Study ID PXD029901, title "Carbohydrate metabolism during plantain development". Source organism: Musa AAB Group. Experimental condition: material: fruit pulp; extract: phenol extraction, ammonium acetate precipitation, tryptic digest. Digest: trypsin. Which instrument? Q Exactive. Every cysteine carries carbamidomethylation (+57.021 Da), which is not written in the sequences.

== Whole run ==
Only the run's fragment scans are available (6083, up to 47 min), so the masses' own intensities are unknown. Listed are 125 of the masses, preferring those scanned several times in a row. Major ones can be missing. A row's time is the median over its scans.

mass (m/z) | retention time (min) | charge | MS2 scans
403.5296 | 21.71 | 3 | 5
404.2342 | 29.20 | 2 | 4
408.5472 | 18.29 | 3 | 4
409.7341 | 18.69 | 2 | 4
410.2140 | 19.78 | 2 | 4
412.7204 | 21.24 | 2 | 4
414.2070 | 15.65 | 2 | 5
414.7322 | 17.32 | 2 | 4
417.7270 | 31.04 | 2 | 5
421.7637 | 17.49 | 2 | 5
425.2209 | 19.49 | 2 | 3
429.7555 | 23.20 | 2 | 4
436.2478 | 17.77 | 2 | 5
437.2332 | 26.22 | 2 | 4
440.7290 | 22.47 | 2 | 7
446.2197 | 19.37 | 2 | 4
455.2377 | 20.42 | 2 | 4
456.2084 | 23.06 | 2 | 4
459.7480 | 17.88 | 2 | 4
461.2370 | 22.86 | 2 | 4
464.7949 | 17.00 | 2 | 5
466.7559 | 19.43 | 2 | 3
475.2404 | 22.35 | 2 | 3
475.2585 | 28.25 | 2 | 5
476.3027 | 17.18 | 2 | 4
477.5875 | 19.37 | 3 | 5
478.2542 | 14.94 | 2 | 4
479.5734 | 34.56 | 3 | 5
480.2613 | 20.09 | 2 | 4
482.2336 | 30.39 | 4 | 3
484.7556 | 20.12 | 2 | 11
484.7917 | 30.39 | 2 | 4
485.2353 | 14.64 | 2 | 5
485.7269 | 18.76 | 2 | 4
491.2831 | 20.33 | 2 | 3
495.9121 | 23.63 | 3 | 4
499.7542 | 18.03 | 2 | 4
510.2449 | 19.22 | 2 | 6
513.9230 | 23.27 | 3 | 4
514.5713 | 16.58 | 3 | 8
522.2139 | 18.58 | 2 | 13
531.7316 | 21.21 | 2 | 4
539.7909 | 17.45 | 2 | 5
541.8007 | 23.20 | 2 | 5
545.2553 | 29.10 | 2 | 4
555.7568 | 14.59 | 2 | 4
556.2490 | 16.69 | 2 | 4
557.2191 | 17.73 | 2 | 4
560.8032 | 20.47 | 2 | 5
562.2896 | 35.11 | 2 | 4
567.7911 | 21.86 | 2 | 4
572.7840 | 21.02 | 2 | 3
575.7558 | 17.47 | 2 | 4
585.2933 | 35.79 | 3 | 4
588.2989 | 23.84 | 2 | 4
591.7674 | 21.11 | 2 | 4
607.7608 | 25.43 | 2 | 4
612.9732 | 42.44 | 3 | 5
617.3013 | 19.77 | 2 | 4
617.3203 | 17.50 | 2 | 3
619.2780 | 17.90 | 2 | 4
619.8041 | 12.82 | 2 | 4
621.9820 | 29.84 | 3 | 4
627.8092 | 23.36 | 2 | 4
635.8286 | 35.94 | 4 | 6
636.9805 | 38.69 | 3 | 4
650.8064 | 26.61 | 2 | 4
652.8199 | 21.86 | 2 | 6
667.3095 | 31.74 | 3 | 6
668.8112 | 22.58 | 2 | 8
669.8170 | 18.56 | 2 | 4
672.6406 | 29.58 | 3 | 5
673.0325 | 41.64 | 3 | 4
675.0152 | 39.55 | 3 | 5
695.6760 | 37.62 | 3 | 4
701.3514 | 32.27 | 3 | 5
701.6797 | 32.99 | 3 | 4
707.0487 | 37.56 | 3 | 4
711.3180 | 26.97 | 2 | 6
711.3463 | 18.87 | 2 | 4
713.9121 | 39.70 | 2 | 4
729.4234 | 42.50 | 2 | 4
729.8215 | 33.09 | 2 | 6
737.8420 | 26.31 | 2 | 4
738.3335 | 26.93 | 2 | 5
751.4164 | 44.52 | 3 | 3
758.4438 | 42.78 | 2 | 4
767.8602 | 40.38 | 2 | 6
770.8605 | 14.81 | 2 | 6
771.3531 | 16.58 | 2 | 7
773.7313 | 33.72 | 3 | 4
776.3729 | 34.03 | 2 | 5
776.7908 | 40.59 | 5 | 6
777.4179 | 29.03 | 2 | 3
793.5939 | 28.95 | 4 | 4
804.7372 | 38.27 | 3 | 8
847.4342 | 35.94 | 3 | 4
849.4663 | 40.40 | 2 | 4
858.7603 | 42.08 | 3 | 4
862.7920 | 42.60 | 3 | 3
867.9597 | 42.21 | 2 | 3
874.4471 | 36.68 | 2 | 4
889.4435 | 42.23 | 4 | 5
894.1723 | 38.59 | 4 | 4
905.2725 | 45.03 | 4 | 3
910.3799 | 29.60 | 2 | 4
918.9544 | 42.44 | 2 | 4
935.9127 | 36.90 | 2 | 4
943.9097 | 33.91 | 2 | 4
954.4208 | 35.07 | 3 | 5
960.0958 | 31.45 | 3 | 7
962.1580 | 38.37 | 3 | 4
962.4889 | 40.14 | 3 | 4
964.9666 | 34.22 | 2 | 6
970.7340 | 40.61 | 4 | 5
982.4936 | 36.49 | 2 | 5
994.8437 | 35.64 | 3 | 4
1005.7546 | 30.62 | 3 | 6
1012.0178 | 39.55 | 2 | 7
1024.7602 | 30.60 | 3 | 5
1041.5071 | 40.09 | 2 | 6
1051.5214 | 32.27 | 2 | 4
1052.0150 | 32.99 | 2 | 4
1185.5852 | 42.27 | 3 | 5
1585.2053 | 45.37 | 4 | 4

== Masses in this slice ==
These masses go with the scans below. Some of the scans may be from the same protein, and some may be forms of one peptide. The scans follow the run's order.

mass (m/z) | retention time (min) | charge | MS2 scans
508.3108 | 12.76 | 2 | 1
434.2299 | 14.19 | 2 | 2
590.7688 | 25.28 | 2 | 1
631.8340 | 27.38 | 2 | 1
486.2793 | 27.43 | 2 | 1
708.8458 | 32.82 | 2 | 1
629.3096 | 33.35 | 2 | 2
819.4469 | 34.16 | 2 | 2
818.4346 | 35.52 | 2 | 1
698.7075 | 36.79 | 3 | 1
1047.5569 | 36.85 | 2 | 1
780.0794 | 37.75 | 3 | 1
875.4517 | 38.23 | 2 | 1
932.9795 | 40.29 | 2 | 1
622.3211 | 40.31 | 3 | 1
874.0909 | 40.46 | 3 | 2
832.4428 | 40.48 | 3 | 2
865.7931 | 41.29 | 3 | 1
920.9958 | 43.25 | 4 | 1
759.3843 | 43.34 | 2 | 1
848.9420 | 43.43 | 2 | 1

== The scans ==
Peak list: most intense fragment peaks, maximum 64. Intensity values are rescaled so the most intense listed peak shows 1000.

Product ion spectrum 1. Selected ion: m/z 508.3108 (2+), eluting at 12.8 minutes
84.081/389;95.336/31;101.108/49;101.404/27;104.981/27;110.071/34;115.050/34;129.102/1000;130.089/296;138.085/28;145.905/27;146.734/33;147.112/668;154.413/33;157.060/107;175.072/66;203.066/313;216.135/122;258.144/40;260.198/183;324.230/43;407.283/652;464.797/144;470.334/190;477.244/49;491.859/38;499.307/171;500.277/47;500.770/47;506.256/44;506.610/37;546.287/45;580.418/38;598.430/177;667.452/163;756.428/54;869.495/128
Rank 1: SDSKKPLLK
Posterior probability: 0.90
Peak annotations: 147.112 = y1; 260.198 = y2; 470.334 = y4; 598.430 = y5; 407.283 = y7^2; 464.797 = y8^2; 203.066 = b2; 546.287 = b5; 756.428 = b7; 129.102 = y1-H2O; 130.089 = y1-NH3; 175.072 = a2; 499.307 = p-H2O^2; 216.135 = SK internal; 324.230 = PLL internal; 84.081 = Imm-K-NH3; 101.108 = Imm-K

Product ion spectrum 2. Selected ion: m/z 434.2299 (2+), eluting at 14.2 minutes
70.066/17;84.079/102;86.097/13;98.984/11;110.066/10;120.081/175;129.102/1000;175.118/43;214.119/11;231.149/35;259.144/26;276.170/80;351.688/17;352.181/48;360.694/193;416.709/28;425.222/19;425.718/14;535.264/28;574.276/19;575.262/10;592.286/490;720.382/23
Rank 1: FKGTCVR
Posterior probability: 0.99
Peak annotations: 175.118 = y1; 535.264 = y4; 592.286 = y5; 720.382 = y6; 360.694 = y6^2; 276.170 = b2; 574.276 = y5-H2O; 575.262 = y5-NH3; 351.688 = y6-H2O^2; 352.181 = y6-NH3^2; 259.144 = b2-NH3; 425.222 = p-H2O^2; 425.718 = p-NH3^2; 120.081 = Imm-F

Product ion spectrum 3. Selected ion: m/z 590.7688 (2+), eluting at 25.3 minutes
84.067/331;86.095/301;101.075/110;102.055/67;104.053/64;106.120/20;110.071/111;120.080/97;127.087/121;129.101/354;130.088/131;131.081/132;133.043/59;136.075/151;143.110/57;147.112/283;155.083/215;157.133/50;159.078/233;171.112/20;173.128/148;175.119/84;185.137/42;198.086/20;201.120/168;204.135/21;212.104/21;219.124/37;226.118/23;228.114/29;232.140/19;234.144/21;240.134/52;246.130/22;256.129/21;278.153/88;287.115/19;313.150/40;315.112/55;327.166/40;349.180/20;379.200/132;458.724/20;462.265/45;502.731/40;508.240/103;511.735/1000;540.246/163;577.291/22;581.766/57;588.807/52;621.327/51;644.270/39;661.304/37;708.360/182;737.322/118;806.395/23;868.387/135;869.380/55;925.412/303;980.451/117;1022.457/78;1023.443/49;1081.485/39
Rank 1: TGPGCSIETMK
Posterior probability: 0.99
Peak annotations: 147.112 = y1; 278.153 = y2; 379.200 = y3; 508.240 = y4; 621.327 = y5; 708.360 = y6; 868.387 = y7; 925.412 = y8; 1022.457 = y9; 511.735 = y9^2; 540.246 = y10^2; 159.078 = b2; 256.129 = b3; 313.150 = b4; 129.101 = y1-H2O; 130.088 = y1-NH3; 502.731 = y9-H2O^2; 131.081 = a2; 581.766 = p-H2O^2; 127.087 = GP-CO internal; 155.083 = GP internal; 212.104 = GPG internal; 315.112 = PGC internal; 644.270 = PGCSIE internal; 86.095 = Imm-L/I; 102.055 = Imm-E; 104.053 = Imm-M; 133.043 = Imm-C(cam)

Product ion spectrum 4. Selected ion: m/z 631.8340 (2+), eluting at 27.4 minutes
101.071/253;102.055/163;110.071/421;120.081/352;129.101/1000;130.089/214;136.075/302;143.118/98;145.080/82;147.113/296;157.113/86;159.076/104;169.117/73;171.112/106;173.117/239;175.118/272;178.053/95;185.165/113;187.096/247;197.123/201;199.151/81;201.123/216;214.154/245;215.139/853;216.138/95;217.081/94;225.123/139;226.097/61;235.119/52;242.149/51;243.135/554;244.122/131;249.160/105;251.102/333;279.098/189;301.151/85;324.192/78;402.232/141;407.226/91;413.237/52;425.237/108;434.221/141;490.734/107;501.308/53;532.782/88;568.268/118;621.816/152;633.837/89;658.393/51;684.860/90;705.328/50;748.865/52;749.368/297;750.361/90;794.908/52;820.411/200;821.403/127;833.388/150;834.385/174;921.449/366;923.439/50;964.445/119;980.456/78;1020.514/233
Rank 1: EIVTASEVTGEK
Posterior probability: 0.90
Peak annotations: 147.113 = y1; 434.221 = y4; 749.368 = y7; 820.411 = y8; 921.449 = y9; 1020.514 = y10; 243.135 = b2; 129.101 = y1-H2O; 130.089 = y1-NH3; 225.123 = b2-H2O; 324.192 = b3-H2O; 425.237 = b4-H2O; 102.055 = a1; 215.139 = a2

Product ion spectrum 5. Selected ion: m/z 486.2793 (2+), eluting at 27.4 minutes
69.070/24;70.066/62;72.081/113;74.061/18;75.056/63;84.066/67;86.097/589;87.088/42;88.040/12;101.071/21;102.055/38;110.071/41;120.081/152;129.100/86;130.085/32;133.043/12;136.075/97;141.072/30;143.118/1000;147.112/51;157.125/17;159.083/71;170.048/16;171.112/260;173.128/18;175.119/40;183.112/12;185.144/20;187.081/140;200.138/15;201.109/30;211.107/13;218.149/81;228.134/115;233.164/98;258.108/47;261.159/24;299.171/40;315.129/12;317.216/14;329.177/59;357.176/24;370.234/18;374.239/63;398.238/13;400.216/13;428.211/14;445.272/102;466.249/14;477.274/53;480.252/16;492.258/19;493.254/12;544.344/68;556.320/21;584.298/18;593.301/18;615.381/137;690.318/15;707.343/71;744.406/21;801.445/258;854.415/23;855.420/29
Rank 1: GIGEAVAGVAK
Posterior probability: 0.99
Peak annotations: 147.112 = y1; 218.149 = y2; 317.216 = y3; 374.239 = y4; 445.272 = y5; 544.344 = y6; 615.381 = y7; 801.445 = y9; 171.112 = b2; 228.134 = b3; 357.176 = b4; 428.211 = b5; 129.100 = y1-H2O; 130.085 = y1-NH3; 143.118 = a2; 200.138 = a3; 400.216 = a5; 477.274 = p-H2O^2; 258.108 = GEA internal; 299.171 = AVAG internal; 72.081 = Imm-V; 86.097 = Imm-L/I; 102.055 = Imm-E

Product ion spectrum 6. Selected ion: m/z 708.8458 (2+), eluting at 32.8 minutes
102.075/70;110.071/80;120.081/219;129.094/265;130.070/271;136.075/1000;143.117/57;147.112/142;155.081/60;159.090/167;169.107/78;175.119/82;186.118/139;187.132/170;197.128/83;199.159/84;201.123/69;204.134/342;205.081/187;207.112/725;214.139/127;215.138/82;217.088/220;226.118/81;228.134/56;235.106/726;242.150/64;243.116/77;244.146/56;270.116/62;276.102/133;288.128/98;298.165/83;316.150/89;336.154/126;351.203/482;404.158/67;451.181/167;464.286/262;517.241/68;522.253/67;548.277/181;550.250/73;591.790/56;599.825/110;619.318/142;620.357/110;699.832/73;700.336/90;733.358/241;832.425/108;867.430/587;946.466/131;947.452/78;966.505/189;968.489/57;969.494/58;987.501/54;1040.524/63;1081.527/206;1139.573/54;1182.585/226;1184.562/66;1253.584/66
Rank 1: YATDVCSGVIFGK
Posterior probability: 0.99
Peak annotations: 147.112 = y1; 204.134 = y2; 351.203 = y3; 464.286 = y4; 867.430 = y8; 966.505 = y9; 1081.527 = y10; 1182.585 = y11; 591.790 = y11^2; 235.106 = b2; 336.154 = b3; 451.181 = b4; 550.250 = b5; 207.112 = a2; 522.253 = a5; 699.832 = p-H2O^2; 700.336 = p-NH3^2; 316.150 = TDV internal; 404.158 = VCSG internal; 120.081 = Imm-F; 136.075 = Imm-Y

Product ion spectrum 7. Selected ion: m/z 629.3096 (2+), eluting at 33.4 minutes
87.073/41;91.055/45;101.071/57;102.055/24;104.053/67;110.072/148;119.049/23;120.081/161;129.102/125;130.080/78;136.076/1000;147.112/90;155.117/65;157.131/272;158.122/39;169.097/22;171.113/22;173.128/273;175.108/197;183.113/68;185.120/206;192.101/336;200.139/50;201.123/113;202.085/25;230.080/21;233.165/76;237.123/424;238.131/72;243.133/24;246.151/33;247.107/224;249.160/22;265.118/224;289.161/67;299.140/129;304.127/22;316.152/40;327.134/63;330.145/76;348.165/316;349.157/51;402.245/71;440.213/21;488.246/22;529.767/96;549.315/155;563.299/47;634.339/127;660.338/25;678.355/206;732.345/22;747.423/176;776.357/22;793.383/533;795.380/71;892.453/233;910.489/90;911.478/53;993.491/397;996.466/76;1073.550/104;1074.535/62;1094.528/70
Rank 1: YTTVDEFLNR
Posterior probability: 0.99
Peak annotations: 289.161 = y2; 402.245 = y3; 549.315 = y4; 678.355 = y5; 793.383 = y6; 892.453 = y7; 993.491 = y8; 265.118 = b2; 660.338 = y5-H2O; 776.357 = y6-NH3; 488.246 = y8-H2O^2; 247.107 = b2-H2O; 237.123 = a2; 173.128 = TV-CO internal; 183.113 = TV-H2O internal; 201.123 = TV internal; 316.152 = TVD internal; 102.055 = Imm-E; 120.081 = Imm-F; 136.076 = Imm-Y

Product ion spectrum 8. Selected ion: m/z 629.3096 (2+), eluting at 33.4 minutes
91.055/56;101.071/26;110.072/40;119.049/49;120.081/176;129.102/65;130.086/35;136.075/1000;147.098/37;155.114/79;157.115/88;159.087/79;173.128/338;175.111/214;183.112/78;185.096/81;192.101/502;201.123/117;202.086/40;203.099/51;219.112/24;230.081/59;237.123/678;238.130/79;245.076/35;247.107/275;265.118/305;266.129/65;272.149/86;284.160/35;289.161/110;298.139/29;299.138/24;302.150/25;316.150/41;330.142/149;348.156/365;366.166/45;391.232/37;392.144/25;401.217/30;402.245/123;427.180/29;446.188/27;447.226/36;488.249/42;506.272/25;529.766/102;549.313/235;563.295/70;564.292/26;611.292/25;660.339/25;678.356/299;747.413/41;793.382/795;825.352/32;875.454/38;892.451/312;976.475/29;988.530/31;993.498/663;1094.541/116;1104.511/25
Same precursor as scan 7 and at about the same time. The peaks in common include that scan's b2, y2, y3, y4, y5, y6, y7 and y8.
Rank 1: YTTVDEFLNR
Posterior probability: 0.99
Peak annotations: 289.161 = y2; 402.245 = y3; 549.313 = y4; 678.356 = y5; 793.382 = y6; 892.451 = y7; 993.498 = y8; 1094.541 = y9; 265.118 = b2; 366.166 = b3; 660.339 = y5-H2O; 976.475 = y8-NH3; 488.249 = y8-H2O^2; 247.107 = b2-H2O; 348.156 = b3-H2O; 447.226 = b4-H2O; 237.123 = a2; 173.128 = TV-CO internal; 183.112 = TV-H2O internal; 201.123 = TV internal; 245.076 = DE internal; 298.139 = TVD-H2O internal; 316.150 = TVD internal; 392.144 = DEF internal; 120.081 = Imm-F; 136.075 = Imm-Y

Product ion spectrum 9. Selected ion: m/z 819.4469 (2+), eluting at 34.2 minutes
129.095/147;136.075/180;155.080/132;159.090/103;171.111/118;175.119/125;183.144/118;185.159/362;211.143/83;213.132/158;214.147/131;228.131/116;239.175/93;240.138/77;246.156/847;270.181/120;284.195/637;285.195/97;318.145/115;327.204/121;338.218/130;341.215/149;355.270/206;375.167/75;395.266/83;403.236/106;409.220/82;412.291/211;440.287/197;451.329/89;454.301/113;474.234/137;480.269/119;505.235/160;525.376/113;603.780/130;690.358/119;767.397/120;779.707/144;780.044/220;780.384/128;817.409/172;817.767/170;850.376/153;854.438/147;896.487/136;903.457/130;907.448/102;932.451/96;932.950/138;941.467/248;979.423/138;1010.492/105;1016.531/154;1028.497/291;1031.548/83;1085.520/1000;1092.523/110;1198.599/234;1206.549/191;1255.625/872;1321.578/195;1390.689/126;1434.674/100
Rank 1: LGLVGLGSSSSTVAAYR
Posterior probability: 0.99
Peak annotations: 175.119 = y1; 409.220 = y3; 767.397 = y7; 854.438 = y8; 941.467 = y9; 1028.497 = y10; 1085.520 = y11; 1198.599 = y12; 1255.625 = y13; 171.111 = b2; 284.195 = b3; 440.287 = b5; 1010.492 = y10-H2O; 412.291 = a5; 270.181 = GLV internal; 327.204 = GLVG internal; 136.075 = Imm-Y

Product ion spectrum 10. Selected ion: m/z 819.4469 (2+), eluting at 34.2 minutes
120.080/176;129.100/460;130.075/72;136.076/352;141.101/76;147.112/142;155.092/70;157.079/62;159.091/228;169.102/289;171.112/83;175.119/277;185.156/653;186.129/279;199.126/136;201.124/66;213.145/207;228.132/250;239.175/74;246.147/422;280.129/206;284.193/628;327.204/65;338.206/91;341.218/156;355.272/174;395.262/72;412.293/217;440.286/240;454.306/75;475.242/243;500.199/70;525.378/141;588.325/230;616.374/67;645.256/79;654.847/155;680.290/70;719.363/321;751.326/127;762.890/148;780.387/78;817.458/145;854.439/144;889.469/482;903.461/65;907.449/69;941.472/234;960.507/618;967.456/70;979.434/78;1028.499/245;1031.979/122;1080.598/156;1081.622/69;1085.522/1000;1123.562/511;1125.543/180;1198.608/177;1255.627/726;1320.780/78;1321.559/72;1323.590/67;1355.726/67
Same precursor as scan 9 and at about the same time. The peaks in common include scan 9's b5, y1, y8, y9, y10, y11, y12 and y13.
Rank 1: LGLVGLGSSSSTVAAYR
Posterior probability: 0.99
Peak annotations: 175.119 = y1; 854.439 = y8; 941.472 = y9; 1028.499 = y10; 1085.522 = y11; 1198.608 = y12; 1255.627 = y13; 171.112 = b2; 284.193 = b3; 440.286 = b5; 412.293 = a5; 228.132 = GLG internal; 327.204 = GLVG internal; 136.076 = Imm-Y

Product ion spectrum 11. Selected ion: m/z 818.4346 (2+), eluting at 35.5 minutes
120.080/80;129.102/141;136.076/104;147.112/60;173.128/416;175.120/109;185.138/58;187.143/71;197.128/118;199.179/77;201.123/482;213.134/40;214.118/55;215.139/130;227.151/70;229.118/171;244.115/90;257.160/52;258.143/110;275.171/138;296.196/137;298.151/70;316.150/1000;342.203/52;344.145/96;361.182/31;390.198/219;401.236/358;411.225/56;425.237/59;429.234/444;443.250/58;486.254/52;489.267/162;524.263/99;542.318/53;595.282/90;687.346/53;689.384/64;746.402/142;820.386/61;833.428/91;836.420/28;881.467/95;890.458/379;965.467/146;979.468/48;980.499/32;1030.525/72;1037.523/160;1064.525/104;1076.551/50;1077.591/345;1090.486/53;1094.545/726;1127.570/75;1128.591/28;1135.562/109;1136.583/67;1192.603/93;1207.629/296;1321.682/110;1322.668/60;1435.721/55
Rank 1: TVDIIGFGSGTVVDQK
Posterior probability: 0.99
Peak annotations: 147.112 = y1; 275.171 = y2; 390.198 = y3; 489.267 = y4; 689.384 = y6; 833.428 = y8; 1037.523 = y10; 1094.545 = y11; 1207.629 = y12; 201.123 = b2; 316.150 = b3; 429.234 = b4; 542.318 = b5; 746.402 = b7; 890.458 = b9; 129.102 = y1-H2O; 257.160 = y2-H2O; 258.143 = y2-NH3; 411.225 = b4-H2O; 1030.525 = b11-H2O; 173.128 = a2; 401.236 = a4; 229.118 = DI internal; 342.203 = DII internal; 120.080 = Imm-F

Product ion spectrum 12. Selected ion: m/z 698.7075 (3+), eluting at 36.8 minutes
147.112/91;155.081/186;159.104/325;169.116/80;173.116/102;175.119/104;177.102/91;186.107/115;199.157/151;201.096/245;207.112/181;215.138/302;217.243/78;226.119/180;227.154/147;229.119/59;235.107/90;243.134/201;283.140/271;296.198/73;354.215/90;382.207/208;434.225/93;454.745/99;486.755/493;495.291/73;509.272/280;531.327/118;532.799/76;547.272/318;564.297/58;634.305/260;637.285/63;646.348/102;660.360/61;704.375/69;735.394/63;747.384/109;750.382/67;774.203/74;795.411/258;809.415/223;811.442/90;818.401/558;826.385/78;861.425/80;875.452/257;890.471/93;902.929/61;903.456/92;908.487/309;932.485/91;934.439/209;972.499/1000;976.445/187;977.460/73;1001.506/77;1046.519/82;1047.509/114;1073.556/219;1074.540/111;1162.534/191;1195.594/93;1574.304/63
Rank 1: ELVNAPANVLTPGALAEEASK
Posterior probability: 0.99
Peak annotations: 147.112 = y1; 434.225 = y4; 634.305 = y6; 747.384 = y7; 875.452 = y9; 972.499 = y10; 486.755 = y10^2; 1073.556 = y11; 243.134 = b2; 809.415 = b8; 908.487 = b9; 509.272 = b5-H2O; 890.471 = b9-H2O; 215.138 = a2; 226.119 = PGA internal; 283.140 = NAP internal; 382.207 = VNAP internal; 495.291 = PANVL internal

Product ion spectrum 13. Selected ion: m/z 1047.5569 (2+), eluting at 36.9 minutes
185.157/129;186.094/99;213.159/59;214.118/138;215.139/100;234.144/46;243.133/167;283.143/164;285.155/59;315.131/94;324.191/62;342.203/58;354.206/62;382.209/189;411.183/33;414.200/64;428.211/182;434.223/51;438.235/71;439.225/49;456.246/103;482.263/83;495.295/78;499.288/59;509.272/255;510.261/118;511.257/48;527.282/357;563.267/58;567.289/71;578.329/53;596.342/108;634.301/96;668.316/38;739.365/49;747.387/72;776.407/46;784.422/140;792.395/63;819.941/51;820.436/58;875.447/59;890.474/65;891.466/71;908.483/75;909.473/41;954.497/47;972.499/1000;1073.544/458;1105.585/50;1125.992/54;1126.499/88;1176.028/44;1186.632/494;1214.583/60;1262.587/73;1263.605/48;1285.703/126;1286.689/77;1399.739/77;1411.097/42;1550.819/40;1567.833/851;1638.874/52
Same neutral mass as scan 12, at another charge and at about the same time. Shared peaks include scan 12's b2, b9, y4, y6, y7, y9, y10 and y11.
Rank 1: ELVNAPANVLTPGALAEEASK
Posterior probability: 0.99
Peak annotations: 234.144 = y2; 434.223 = y4; 563.267 = y5; 634.301 = y6; 747.387 = y7; 875.447 = y9; 972.499 = y10; 1073.544 = y11; 1186.632 = y12; 1285.703 = y13; 1399.739 = y14; 1567.833 = y16; 784.422 = y16^2; 1638.874 = y17; 819.941 = y17^2; 243.133 = b2; 342.203 = b3; 456.246 = b4; 527.282 = b5; 908.483 = b9; 954.497 = y10-H2O; 1550.819 = y16-NH3; 324.191 = b3-H2O; 438.235 = b4-H2O; 509.272 = b5-H2O; 510.261 = b5-NH3; 792.395 = b8-NH3; 890.474 = b9-H2O; 891.466 = b9-NH3; 1105.585 = b11-NH3; 215.139 = a2; 499.288 = a5; 213.159 = LV internal; 214.118 = VN internal; 285.155 = VNA internal; 382.209 = VNAP internal; 495.295 = PANVL internal; 596.342 = PANVLT internal; 820.436 = y17^2 iso1

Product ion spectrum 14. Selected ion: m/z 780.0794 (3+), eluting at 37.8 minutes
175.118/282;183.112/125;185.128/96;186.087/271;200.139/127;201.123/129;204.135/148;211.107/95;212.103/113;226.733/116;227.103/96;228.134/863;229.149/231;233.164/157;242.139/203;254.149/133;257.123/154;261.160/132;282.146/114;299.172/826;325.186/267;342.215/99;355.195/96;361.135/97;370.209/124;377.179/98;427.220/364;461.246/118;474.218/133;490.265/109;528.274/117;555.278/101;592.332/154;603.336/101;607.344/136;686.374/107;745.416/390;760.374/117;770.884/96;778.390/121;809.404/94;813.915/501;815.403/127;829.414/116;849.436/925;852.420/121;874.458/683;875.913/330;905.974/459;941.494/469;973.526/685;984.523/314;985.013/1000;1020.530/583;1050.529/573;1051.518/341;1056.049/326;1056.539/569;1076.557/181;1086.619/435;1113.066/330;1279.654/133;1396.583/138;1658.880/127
Rank 1: INAASAIASGTILGVYEDNRFR
Posterior probability: 0.90
Peak annotations: 175.118 = y1; 592.332 = y4; 813.915 = y14^2; 849.436 = y15^2; 905.974 = y16^2; 941.494 = y17^2; 985.013 = y18^2; 1020.530 = y19^2; 1056.049 = y20^2; 1113.066 = y21^2; 228.134 = b2; 299.172 = b3; 370.209 = b4; 528.274 = b6; 211.107 = b2-NH3; 282.146 = b3-NH3; 200.139 = a2; 342.215 = a4; 185.128 = AI internal; 186.087 = NA internal; 257.123 = NAA internal

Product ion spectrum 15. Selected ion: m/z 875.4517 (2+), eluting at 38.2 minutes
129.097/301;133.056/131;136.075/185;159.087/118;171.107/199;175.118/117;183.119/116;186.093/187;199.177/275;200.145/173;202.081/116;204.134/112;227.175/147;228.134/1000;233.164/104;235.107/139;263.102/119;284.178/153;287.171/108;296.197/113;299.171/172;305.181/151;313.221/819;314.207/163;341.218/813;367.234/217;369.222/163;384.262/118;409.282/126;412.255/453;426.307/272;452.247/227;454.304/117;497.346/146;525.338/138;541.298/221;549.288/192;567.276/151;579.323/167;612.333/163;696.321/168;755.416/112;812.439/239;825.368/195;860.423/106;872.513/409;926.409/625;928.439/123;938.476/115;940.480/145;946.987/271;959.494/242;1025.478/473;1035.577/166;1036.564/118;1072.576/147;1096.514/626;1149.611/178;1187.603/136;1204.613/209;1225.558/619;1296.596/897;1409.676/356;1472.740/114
Rank 1: IGGLLAEAVTEEDFTGK
Posterior probability: 0.99
Peak annotations: 204.134 = y2; 305.181 = y3; 452.247 = y4; 567.276 = y5; 696.321 = y6; 825.368 = y7; 926.409 = y8; 1025.478 = y9; 1096.514 = y10; 1225.558 = y11; 1296.596 = y12; 1409.676 = y13; 228.134 = b3; 341.218 = b4; 454.304 = b5; 525.338 = b6; 287.171 = y3-H2O; 1036.564 = b11-H2O; 313.221 = a4; 426.307 = a5; 497.346 = a6; 227.175 = LL internal; 235.107 = DF-CO internal; 263.102 = DF internal

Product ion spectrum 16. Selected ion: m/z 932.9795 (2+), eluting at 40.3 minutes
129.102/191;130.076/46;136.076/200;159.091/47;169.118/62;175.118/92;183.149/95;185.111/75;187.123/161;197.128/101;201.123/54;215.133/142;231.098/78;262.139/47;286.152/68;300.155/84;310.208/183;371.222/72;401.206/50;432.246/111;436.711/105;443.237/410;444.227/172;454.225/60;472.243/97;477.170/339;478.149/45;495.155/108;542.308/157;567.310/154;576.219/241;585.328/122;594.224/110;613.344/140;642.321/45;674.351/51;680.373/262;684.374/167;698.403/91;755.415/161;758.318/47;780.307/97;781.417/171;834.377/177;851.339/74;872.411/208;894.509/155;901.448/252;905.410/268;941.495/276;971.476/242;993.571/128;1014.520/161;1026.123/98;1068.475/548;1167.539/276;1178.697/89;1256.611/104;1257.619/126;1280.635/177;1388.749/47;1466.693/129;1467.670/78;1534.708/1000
Rank 1: LTLADALVYACNQGIDK
Posterior probability: 0.99
Peak annotations: 262.139 = y2; 432.246 = y4; 674.351 = y6; 834.377 = y7; 905.410 = y8; 1068.475 = y9; 1167.539 = y10; 1280.635 = y11; 1466.693 = y13; 585.328 = b6; 698.403 = b7; 129.102 = y1-H2O; 197.128 = b2-H2O; 310.208 = b3-H2O; 567.310 = b6-H2O; 300.155 = LAD internal; 136.076 = Imm-Y

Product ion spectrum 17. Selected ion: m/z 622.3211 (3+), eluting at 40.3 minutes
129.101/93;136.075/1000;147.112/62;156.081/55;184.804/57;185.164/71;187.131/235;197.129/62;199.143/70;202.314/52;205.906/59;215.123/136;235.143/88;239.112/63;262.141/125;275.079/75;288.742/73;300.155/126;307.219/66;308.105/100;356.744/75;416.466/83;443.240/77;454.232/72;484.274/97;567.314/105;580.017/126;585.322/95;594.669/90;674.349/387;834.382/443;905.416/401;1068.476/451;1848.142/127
The same neutral mass as scan 16, at another charge and at about the same time. Shared peaks include that scan's b6, y2, y6, y7, y8 and y9.
Rank 1: LTLADALVYACNQGIDK
Posterior probability: 0.90
Peak annotations: 147.112 = y1; 262.141 = y2; 674.349 = y6; 834.382 = y7; 905.416 = y8; 1068.476 = y9; 585.322 = b6; 129.101 = y1-H2O; 197.129 = b2-H2O; 567.314 = b6-H2O; 275.079 = CN internal; 300.155 = LAD internal; 136.075 = Imm-Y

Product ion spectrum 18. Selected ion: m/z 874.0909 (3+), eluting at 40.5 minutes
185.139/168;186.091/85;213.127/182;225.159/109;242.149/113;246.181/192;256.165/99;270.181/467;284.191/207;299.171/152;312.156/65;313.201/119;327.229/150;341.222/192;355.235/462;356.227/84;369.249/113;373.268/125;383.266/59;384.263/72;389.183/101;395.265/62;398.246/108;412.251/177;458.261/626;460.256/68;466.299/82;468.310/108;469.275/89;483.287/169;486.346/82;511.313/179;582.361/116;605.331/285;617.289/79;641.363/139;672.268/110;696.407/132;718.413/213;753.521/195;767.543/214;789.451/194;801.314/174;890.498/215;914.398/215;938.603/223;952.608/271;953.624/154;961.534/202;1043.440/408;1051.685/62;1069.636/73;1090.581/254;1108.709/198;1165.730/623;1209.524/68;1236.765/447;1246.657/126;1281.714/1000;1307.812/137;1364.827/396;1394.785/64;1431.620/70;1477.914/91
Rank 1: GDHTNFEIEPSFGVEATALFPDVK
Posterior probability: 0.99
Peak annotations: 246.181 = y2; 458.261 = y4; 605.331 = y5; 718.413 = y6; 789.451 = y7; 890.498 = y8; 961.534 = y9; 1090.581 = y10; 1246.657 = y12; 672.268 = b6; 801.314 = b7; 914.398 = b8; 1043.440 = b9; 1431.620 = b13; 1209.524 = b11-H2O; 312.156 = PDV internal; 389.183 = PSFG internal; 617.289 = PSFGVE internal

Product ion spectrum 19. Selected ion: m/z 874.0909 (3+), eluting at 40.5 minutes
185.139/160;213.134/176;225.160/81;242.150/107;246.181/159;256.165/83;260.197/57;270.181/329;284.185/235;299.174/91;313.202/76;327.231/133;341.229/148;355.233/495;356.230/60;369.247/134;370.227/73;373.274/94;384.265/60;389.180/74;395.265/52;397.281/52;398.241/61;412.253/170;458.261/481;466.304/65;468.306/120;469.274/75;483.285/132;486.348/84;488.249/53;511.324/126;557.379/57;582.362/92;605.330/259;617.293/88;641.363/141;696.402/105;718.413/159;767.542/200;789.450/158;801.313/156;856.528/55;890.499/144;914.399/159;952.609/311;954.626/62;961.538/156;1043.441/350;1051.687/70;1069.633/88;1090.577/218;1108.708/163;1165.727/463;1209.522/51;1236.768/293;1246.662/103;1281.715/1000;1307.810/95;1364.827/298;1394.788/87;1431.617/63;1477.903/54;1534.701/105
The same precursor as scan 18 and at about the same time. Shared peaks include scan 18's y4, y5, y6, y7, y8, y9, y10 and y12.
Rank 1: GDHTNFEIEPSFGVEATALFPDVK
Posterior probability: 0.99
Peak annotations: 246.181 = y2; 458.261 = y4; 605.330 = y5; 718.413 = y6; 789.450 = y7; 890.499 = y8; 961.538 = y9; 1090.577 = y10; 1246.662 = y12; 801.313 = b7; 914.399 = b8; 1043.441 = b9; 1431.617 = b13; 1209.522 = b11-H2O; 389.180 = PSFG internal; 488.249 = PSFGV internal; 617.293 = PSFGVE internal

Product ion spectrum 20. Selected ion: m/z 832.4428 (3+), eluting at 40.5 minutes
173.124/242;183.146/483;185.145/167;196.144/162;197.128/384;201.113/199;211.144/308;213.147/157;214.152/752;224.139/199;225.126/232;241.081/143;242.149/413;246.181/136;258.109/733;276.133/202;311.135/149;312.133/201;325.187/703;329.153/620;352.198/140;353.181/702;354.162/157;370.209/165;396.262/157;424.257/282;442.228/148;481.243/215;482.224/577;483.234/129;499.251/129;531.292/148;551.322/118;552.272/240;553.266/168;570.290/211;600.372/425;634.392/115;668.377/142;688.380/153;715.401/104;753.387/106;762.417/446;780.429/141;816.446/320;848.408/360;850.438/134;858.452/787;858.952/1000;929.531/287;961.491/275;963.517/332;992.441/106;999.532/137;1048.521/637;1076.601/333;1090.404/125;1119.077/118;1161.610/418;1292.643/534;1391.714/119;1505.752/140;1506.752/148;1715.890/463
Rank 1: QIQEAPIPLNVMLSICHSAFVK
Posterior probability: 0.99
Peak annotations: 246.181 = y2; 197.128 = y3^2; 551.322 = y5; 688.380 = y6; 848.408 = y7; 961.491 = y8; 481.243 = y8^2; 1048.521 = y9; 1161.610 = y10; 1292.643 = y11; 1391.714 = y12; 1505.752 = y13; 753.387 = y13^2; 1715.890 = y15; 858.452 = y15^2; 963.517 = y17^2; 242.149 = b2; 370.209 = b3; 499.251 = b4; 570.290 = b5; 780.429 = b7; 1119.077 = y20-NH3^2; 224.139 = b2-H2O; 225.126 = b2-NH3; 352.198 = b3-H2O; 353.181 = b3-NH3; 482.224 = b4-NH3; 552.272 = b5-H2O; 553.266 = b5-NH3; 762.417 = b7-H2O; 214.152 = a2; 211.144 = PI internal; 258.109 = QE internal; 325.187 = PLN internal; 424.257 = PLNV internal; 442.228 = IQEA internal; 634.392 = PIPLNV internal; 668.377 = PLNVML internal; 858.952 = y15^2 iso1; 1506.752 = y13 iso1

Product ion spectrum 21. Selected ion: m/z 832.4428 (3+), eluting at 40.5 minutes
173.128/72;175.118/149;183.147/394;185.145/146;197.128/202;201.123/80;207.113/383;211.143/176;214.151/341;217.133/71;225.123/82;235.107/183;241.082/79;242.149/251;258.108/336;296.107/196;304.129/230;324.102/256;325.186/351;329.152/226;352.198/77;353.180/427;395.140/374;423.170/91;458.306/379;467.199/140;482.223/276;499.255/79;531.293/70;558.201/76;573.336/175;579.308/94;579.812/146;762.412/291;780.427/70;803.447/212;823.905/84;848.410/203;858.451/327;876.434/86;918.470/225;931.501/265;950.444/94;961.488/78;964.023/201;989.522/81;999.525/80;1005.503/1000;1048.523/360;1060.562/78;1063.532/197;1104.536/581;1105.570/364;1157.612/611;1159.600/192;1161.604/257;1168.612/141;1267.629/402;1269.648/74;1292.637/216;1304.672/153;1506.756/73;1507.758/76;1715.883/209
Same precursor as scan 20 and at about the same time. The peaks in common include scan 20's y3^2, y7, y8, y9, y10, y11, y15 and y15^2.
Rank 1: QIQEAPIPLNVMLSICHSAFVK
Posterior probability: 0.90
Peak annotations: 197.128 = y3^2; 848.410 = y7; 961.488 = y8; 1048.523 = y9; 1161.604 = y10; 1292.637 = y11; 1715.883 = y15; 858.451 = y15^2; 242.149 = b2; 499.255 = b4; 780.427 = b7; 225.123 = b2-NH3; 352.198 = b3-H2O; 353.180 = b3-NH3; 482.223 = b4-NH3; 762.412 = b7-H2O; 214.151 = a2; 325.186 = PLN internal

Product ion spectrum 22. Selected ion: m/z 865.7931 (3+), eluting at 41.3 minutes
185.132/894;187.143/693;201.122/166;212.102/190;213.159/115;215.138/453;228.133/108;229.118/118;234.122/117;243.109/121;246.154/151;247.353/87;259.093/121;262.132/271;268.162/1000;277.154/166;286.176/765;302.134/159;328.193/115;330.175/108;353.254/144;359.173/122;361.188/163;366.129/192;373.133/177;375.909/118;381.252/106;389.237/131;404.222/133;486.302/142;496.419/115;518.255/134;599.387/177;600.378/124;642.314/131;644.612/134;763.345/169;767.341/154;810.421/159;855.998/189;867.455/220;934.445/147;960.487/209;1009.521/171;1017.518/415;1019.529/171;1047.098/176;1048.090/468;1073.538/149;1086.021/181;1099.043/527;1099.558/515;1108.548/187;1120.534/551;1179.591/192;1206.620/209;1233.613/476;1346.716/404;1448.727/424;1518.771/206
Rank 1: IATLYSDVLTATILDAEQCKELK
Posterior probability: 0.90
Peak annotations: 389.237 = y3; 1120.534 = y9; 1233.613 = y10; 1346.716 = y11; 1518.771 = y13; 810.421 = y14^2; 1017.518 = y18^2; 1099.043 = y19^2; 185.132 = b2; 286.176 = b3; 330.175 = y5-H2O^2; 268.162 = b3-H2O; 381.252 = b4-H2O; 302.134 = SDV internal; 366.129 = YSD internal

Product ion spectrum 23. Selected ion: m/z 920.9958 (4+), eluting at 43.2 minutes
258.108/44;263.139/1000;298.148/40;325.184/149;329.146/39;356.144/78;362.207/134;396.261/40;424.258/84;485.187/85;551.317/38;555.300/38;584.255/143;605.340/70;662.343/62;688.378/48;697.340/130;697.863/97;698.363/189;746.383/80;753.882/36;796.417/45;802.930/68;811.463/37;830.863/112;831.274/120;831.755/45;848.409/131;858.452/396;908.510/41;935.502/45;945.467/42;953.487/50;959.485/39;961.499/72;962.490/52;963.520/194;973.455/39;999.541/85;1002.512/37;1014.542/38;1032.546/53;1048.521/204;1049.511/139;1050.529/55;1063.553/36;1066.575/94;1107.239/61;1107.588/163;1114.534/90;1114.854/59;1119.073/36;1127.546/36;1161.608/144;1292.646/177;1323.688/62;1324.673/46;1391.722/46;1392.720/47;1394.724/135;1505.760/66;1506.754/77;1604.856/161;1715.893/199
Against scan 20, this peptide measures about 1185.65 Da heavier. The peaks in common include that scan's y9, y10, y11, y12, y13, y15, y15^2 and y17^2.
Rank 1: VYVPEEEVLKQIQEAPIPLNVMLSICHSAFVK
Posterior probability: 0.90
Peak annotations: 551.317 = y5; 688.378 = y6; 848.409 = y7; 961.499 = y8; 1048.521 = y9; 1161.608 = y10; 1292.646 = y11; 1391.722 = y12; 1505.760 = y13; 1715.893 = y15; 858.452 = y15^2; 963.520 = y17^2; 1063.553 = y19^2; 263.139 = b2; 362.207 = b3; 1119.073 = y20-NH3^2; 258.108 = QE internal; 329.146 = QEA internal; 356.144 = PEE internal; 424.258 = PLNV internal; 485.187 = PEEE internal; 584.255 = PEEEV internal; 697.340 = PEEEVL internal; 1392.720 = y12 iso1; 1506.754 = y13 iso1

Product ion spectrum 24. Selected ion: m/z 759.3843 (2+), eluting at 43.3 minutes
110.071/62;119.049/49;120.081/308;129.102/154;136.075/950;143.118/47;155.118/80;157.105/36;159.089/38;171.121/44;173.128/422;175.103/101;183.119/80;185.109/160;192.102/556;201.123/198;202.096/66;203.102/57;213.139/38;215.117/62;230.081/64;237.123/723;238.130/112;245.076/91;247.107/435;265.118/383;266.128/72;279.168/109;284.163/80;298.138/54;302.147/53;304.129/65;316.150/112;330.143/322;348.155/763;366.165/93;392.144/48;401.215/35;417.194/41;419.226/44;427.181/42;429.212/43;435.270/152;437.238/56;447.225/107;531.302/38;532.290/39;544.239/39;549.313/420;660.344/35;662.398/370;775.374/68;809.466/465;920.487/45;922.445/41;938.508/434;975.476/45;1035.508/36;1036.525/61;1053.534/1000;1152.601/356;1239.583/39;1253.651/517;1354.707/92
Against scan 7, the neutral mass is about 260.15 Da heavier. The peaks in common include that scan's b2. Moved by the same mass: scan 7's y2 to 549.313 (y4 here), y3 to 662.398 (y5 here), y4 to 809.466 (y6 here), y5 to 938.508 (y7 here), y6 to 1053.534 (y8 here).
Rank 1: YTTVDEFLNRFL
Posterior probability: 0.99
Peak annotations: 279.168 = y2; 435.270 = y3; 549.313 = y4; 662.398 = y5; 809.466 = y6; 938.508 = y7; 1053.534 = y8; 1152.601 = y9; 1253.651 = y10; 1354.707 = y11; 265.118 = b2; 366.165 = b3; 531.302 = y4-H2O; 532.290 = y4-NH3; 247.107 = b2-H2O; 348.155 = b3-H2O; 447.225 = b4-H2O; 237.123 = a2; 173.128 = TV-CO internal; 201.123 = TV internal; 203.102 = TT internal; 245.076 = DE internal; 298.138 = TVD-H2O internal; 316.150 = TVD internal; 392.144 = DEF internal; 417.194 = TTVD internal; 120.081 = Imm-F; 136.075 = Imm-Y

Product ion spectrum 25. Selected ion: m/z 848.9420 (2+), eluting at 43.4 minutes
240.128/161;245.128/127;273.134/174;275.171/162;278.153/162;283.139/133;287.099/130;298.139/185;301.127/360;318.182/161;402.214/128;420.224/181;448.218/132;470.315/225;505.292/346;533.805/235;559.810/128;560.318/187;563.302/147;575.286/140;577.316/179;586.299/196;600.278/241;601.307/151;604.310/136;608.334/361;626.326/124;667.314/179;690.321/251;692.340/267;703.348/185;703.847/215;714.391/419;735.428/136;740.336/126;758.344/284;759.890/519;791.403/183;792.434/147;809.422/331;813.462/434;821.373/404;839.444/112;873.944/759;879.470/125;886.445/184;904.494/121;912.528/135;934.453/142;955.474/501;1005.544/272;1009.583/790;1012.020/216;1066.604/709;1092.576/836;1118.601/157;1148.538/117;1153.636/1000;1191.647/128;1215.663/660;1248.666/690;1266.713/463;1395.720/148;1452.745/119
Rank 1: AATGFGVSTLVEWVMK via the M+1 peak
Posterior probability: 0.99
Peak annotations: 278.153 = y2; 563.302 = y4; 692.340 = y5; 791.403 = y6; 904.494 = y7; 1005.544 = y8; 1092.576 = y9; 1191.647 = y10; 1248.666 = y11; 1395.720 = y12; 1452.745 = y13; 448.218 = b5; 604.310 = b7; 283.139 = b4-H2O; 586.299 = b7-H2O; 420.224 = a5; 839.444 = p-H2O^2

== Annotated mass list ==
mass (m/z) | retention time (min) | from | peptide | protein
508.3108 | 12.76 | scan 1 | SDSKKPLLK | (wild Malaysian banana) hypothetical protein (A0A804JXZ6)
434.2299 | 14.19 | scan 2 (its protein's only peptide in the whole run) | FKGTCVR | (wild Malaysian banana) hypothetical protein (A0A804IXQ4) (rests on one peptide)
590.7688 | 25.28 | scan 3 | TGPGCSIETMK | (wild Malaysian banana) hypothetical protein (A0A804JXZ6)
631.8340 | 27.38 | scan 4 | EIVTASEVTGEK | (wild Malaysian banana) hypothetical protein (A0A804JXZ6)
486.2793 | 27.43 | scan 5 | GIGEAVAGVAK | (wild Malaysian banana) hypothetical protein (A0A804JXZ6)
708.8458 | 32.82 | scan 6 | YATDVCSGVIFGK | (wild Malaysian banana) hypothetical protein (A0A804JXZ6)
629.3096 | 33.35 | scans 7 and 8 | YTTVDEFLNR | (wild Malaysian banana) hypothetical protein (A0A804I3E2)
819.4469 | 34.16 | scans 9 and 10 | LGLVGLGSSSSTVAAYR | a variant or close relative of (wild Malaysian banana) hypothetical protein (A0A804JXZ6)
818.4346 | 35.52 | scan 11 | TVDIIGFGSGTVVDQK | a variant or close relative of (wild Malaysian banana) hypothetical protein (A0A804JXZ6)
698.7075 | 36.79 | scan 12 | ELVNAPANVLTPGALAEEASK | (wild Malaysian banana) hypothetical protein (A0A804JXZ6)
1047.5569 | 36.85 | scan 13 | ELVNAPANVLTPGALAEEASK | (wild Malaysian banana) hypothetical protein (A0A804JXZ6)
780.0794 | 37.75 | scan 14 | INAASAIASGTILGVYEDNRFR | (wild Malaysian banana) hypothetical protein (A0A804JXZ6)
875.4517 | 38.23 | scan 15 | IGGLLAEAVTEEDFTGK | (wild Malaysian banana) hypothetical protein (A0A804JXZ6)
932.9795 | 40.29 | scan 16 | LTLADALVYACNQGIDK | (wild Malaysian banana) hypothetical protein (A0A804JXZ6)
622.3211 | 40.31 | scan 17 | LTLADALVYACNQGIDK | (wild Malaysian banana) hypothetical protein (A0A804JXZ6)
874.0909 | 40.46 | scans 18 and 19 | GDHTNFEIEPSFGVEATALFPDVK | (wild Malaysian banana) hypothetical protein (A0A804I3E2)
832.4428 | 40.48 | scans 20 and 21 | QIQEAPIPLNVMLSICHSAFVK | (wild Malaysian banana) hypothetical protein (A0A804I3E2)
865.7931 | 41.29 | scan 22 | IATLYSDVLTATILDAEQCKELK | (wild Malaysian banana) hypothetical protein (A0A804JXZ6)
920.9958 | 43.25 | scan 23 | VYVPEEEVLKQIQEAPIPLNVMLSICHSAFVK | (wild Malaysian banana) hypothetical protein (A0A804I3E2)
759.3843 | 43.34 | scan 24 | YTTVDEFLNRFL | (wild Malaysian banana) hypothetical protein (A0A804I3E2)
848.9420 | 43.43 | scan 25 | AATGFGVSTLVEWVMK via the M+1 peak | (wild Malaysian banana) hypothetical protein (A0A804JXZ6)

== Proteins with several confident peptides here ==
- Scans 1, 3, 4, 5, 6, 9, 10, 11, 12, 13, 14, 15, 16, 17, 22 and 25: 13 peptides of (wild Malaysian banana) hypothetical protein (GSMUA_33590.1, A0A804JXZ6, Musa acuminata) or of its close relatives.
- Scans 7, 8, 18, 19, 20, 21, 23 and 24: 5 peptides of (wild Malaysian banana) hypothetical protein (GSMUA_70990.1, A0A804I3E2, Musa acuminata). These scans cover residues 245-312 of its 312 residues.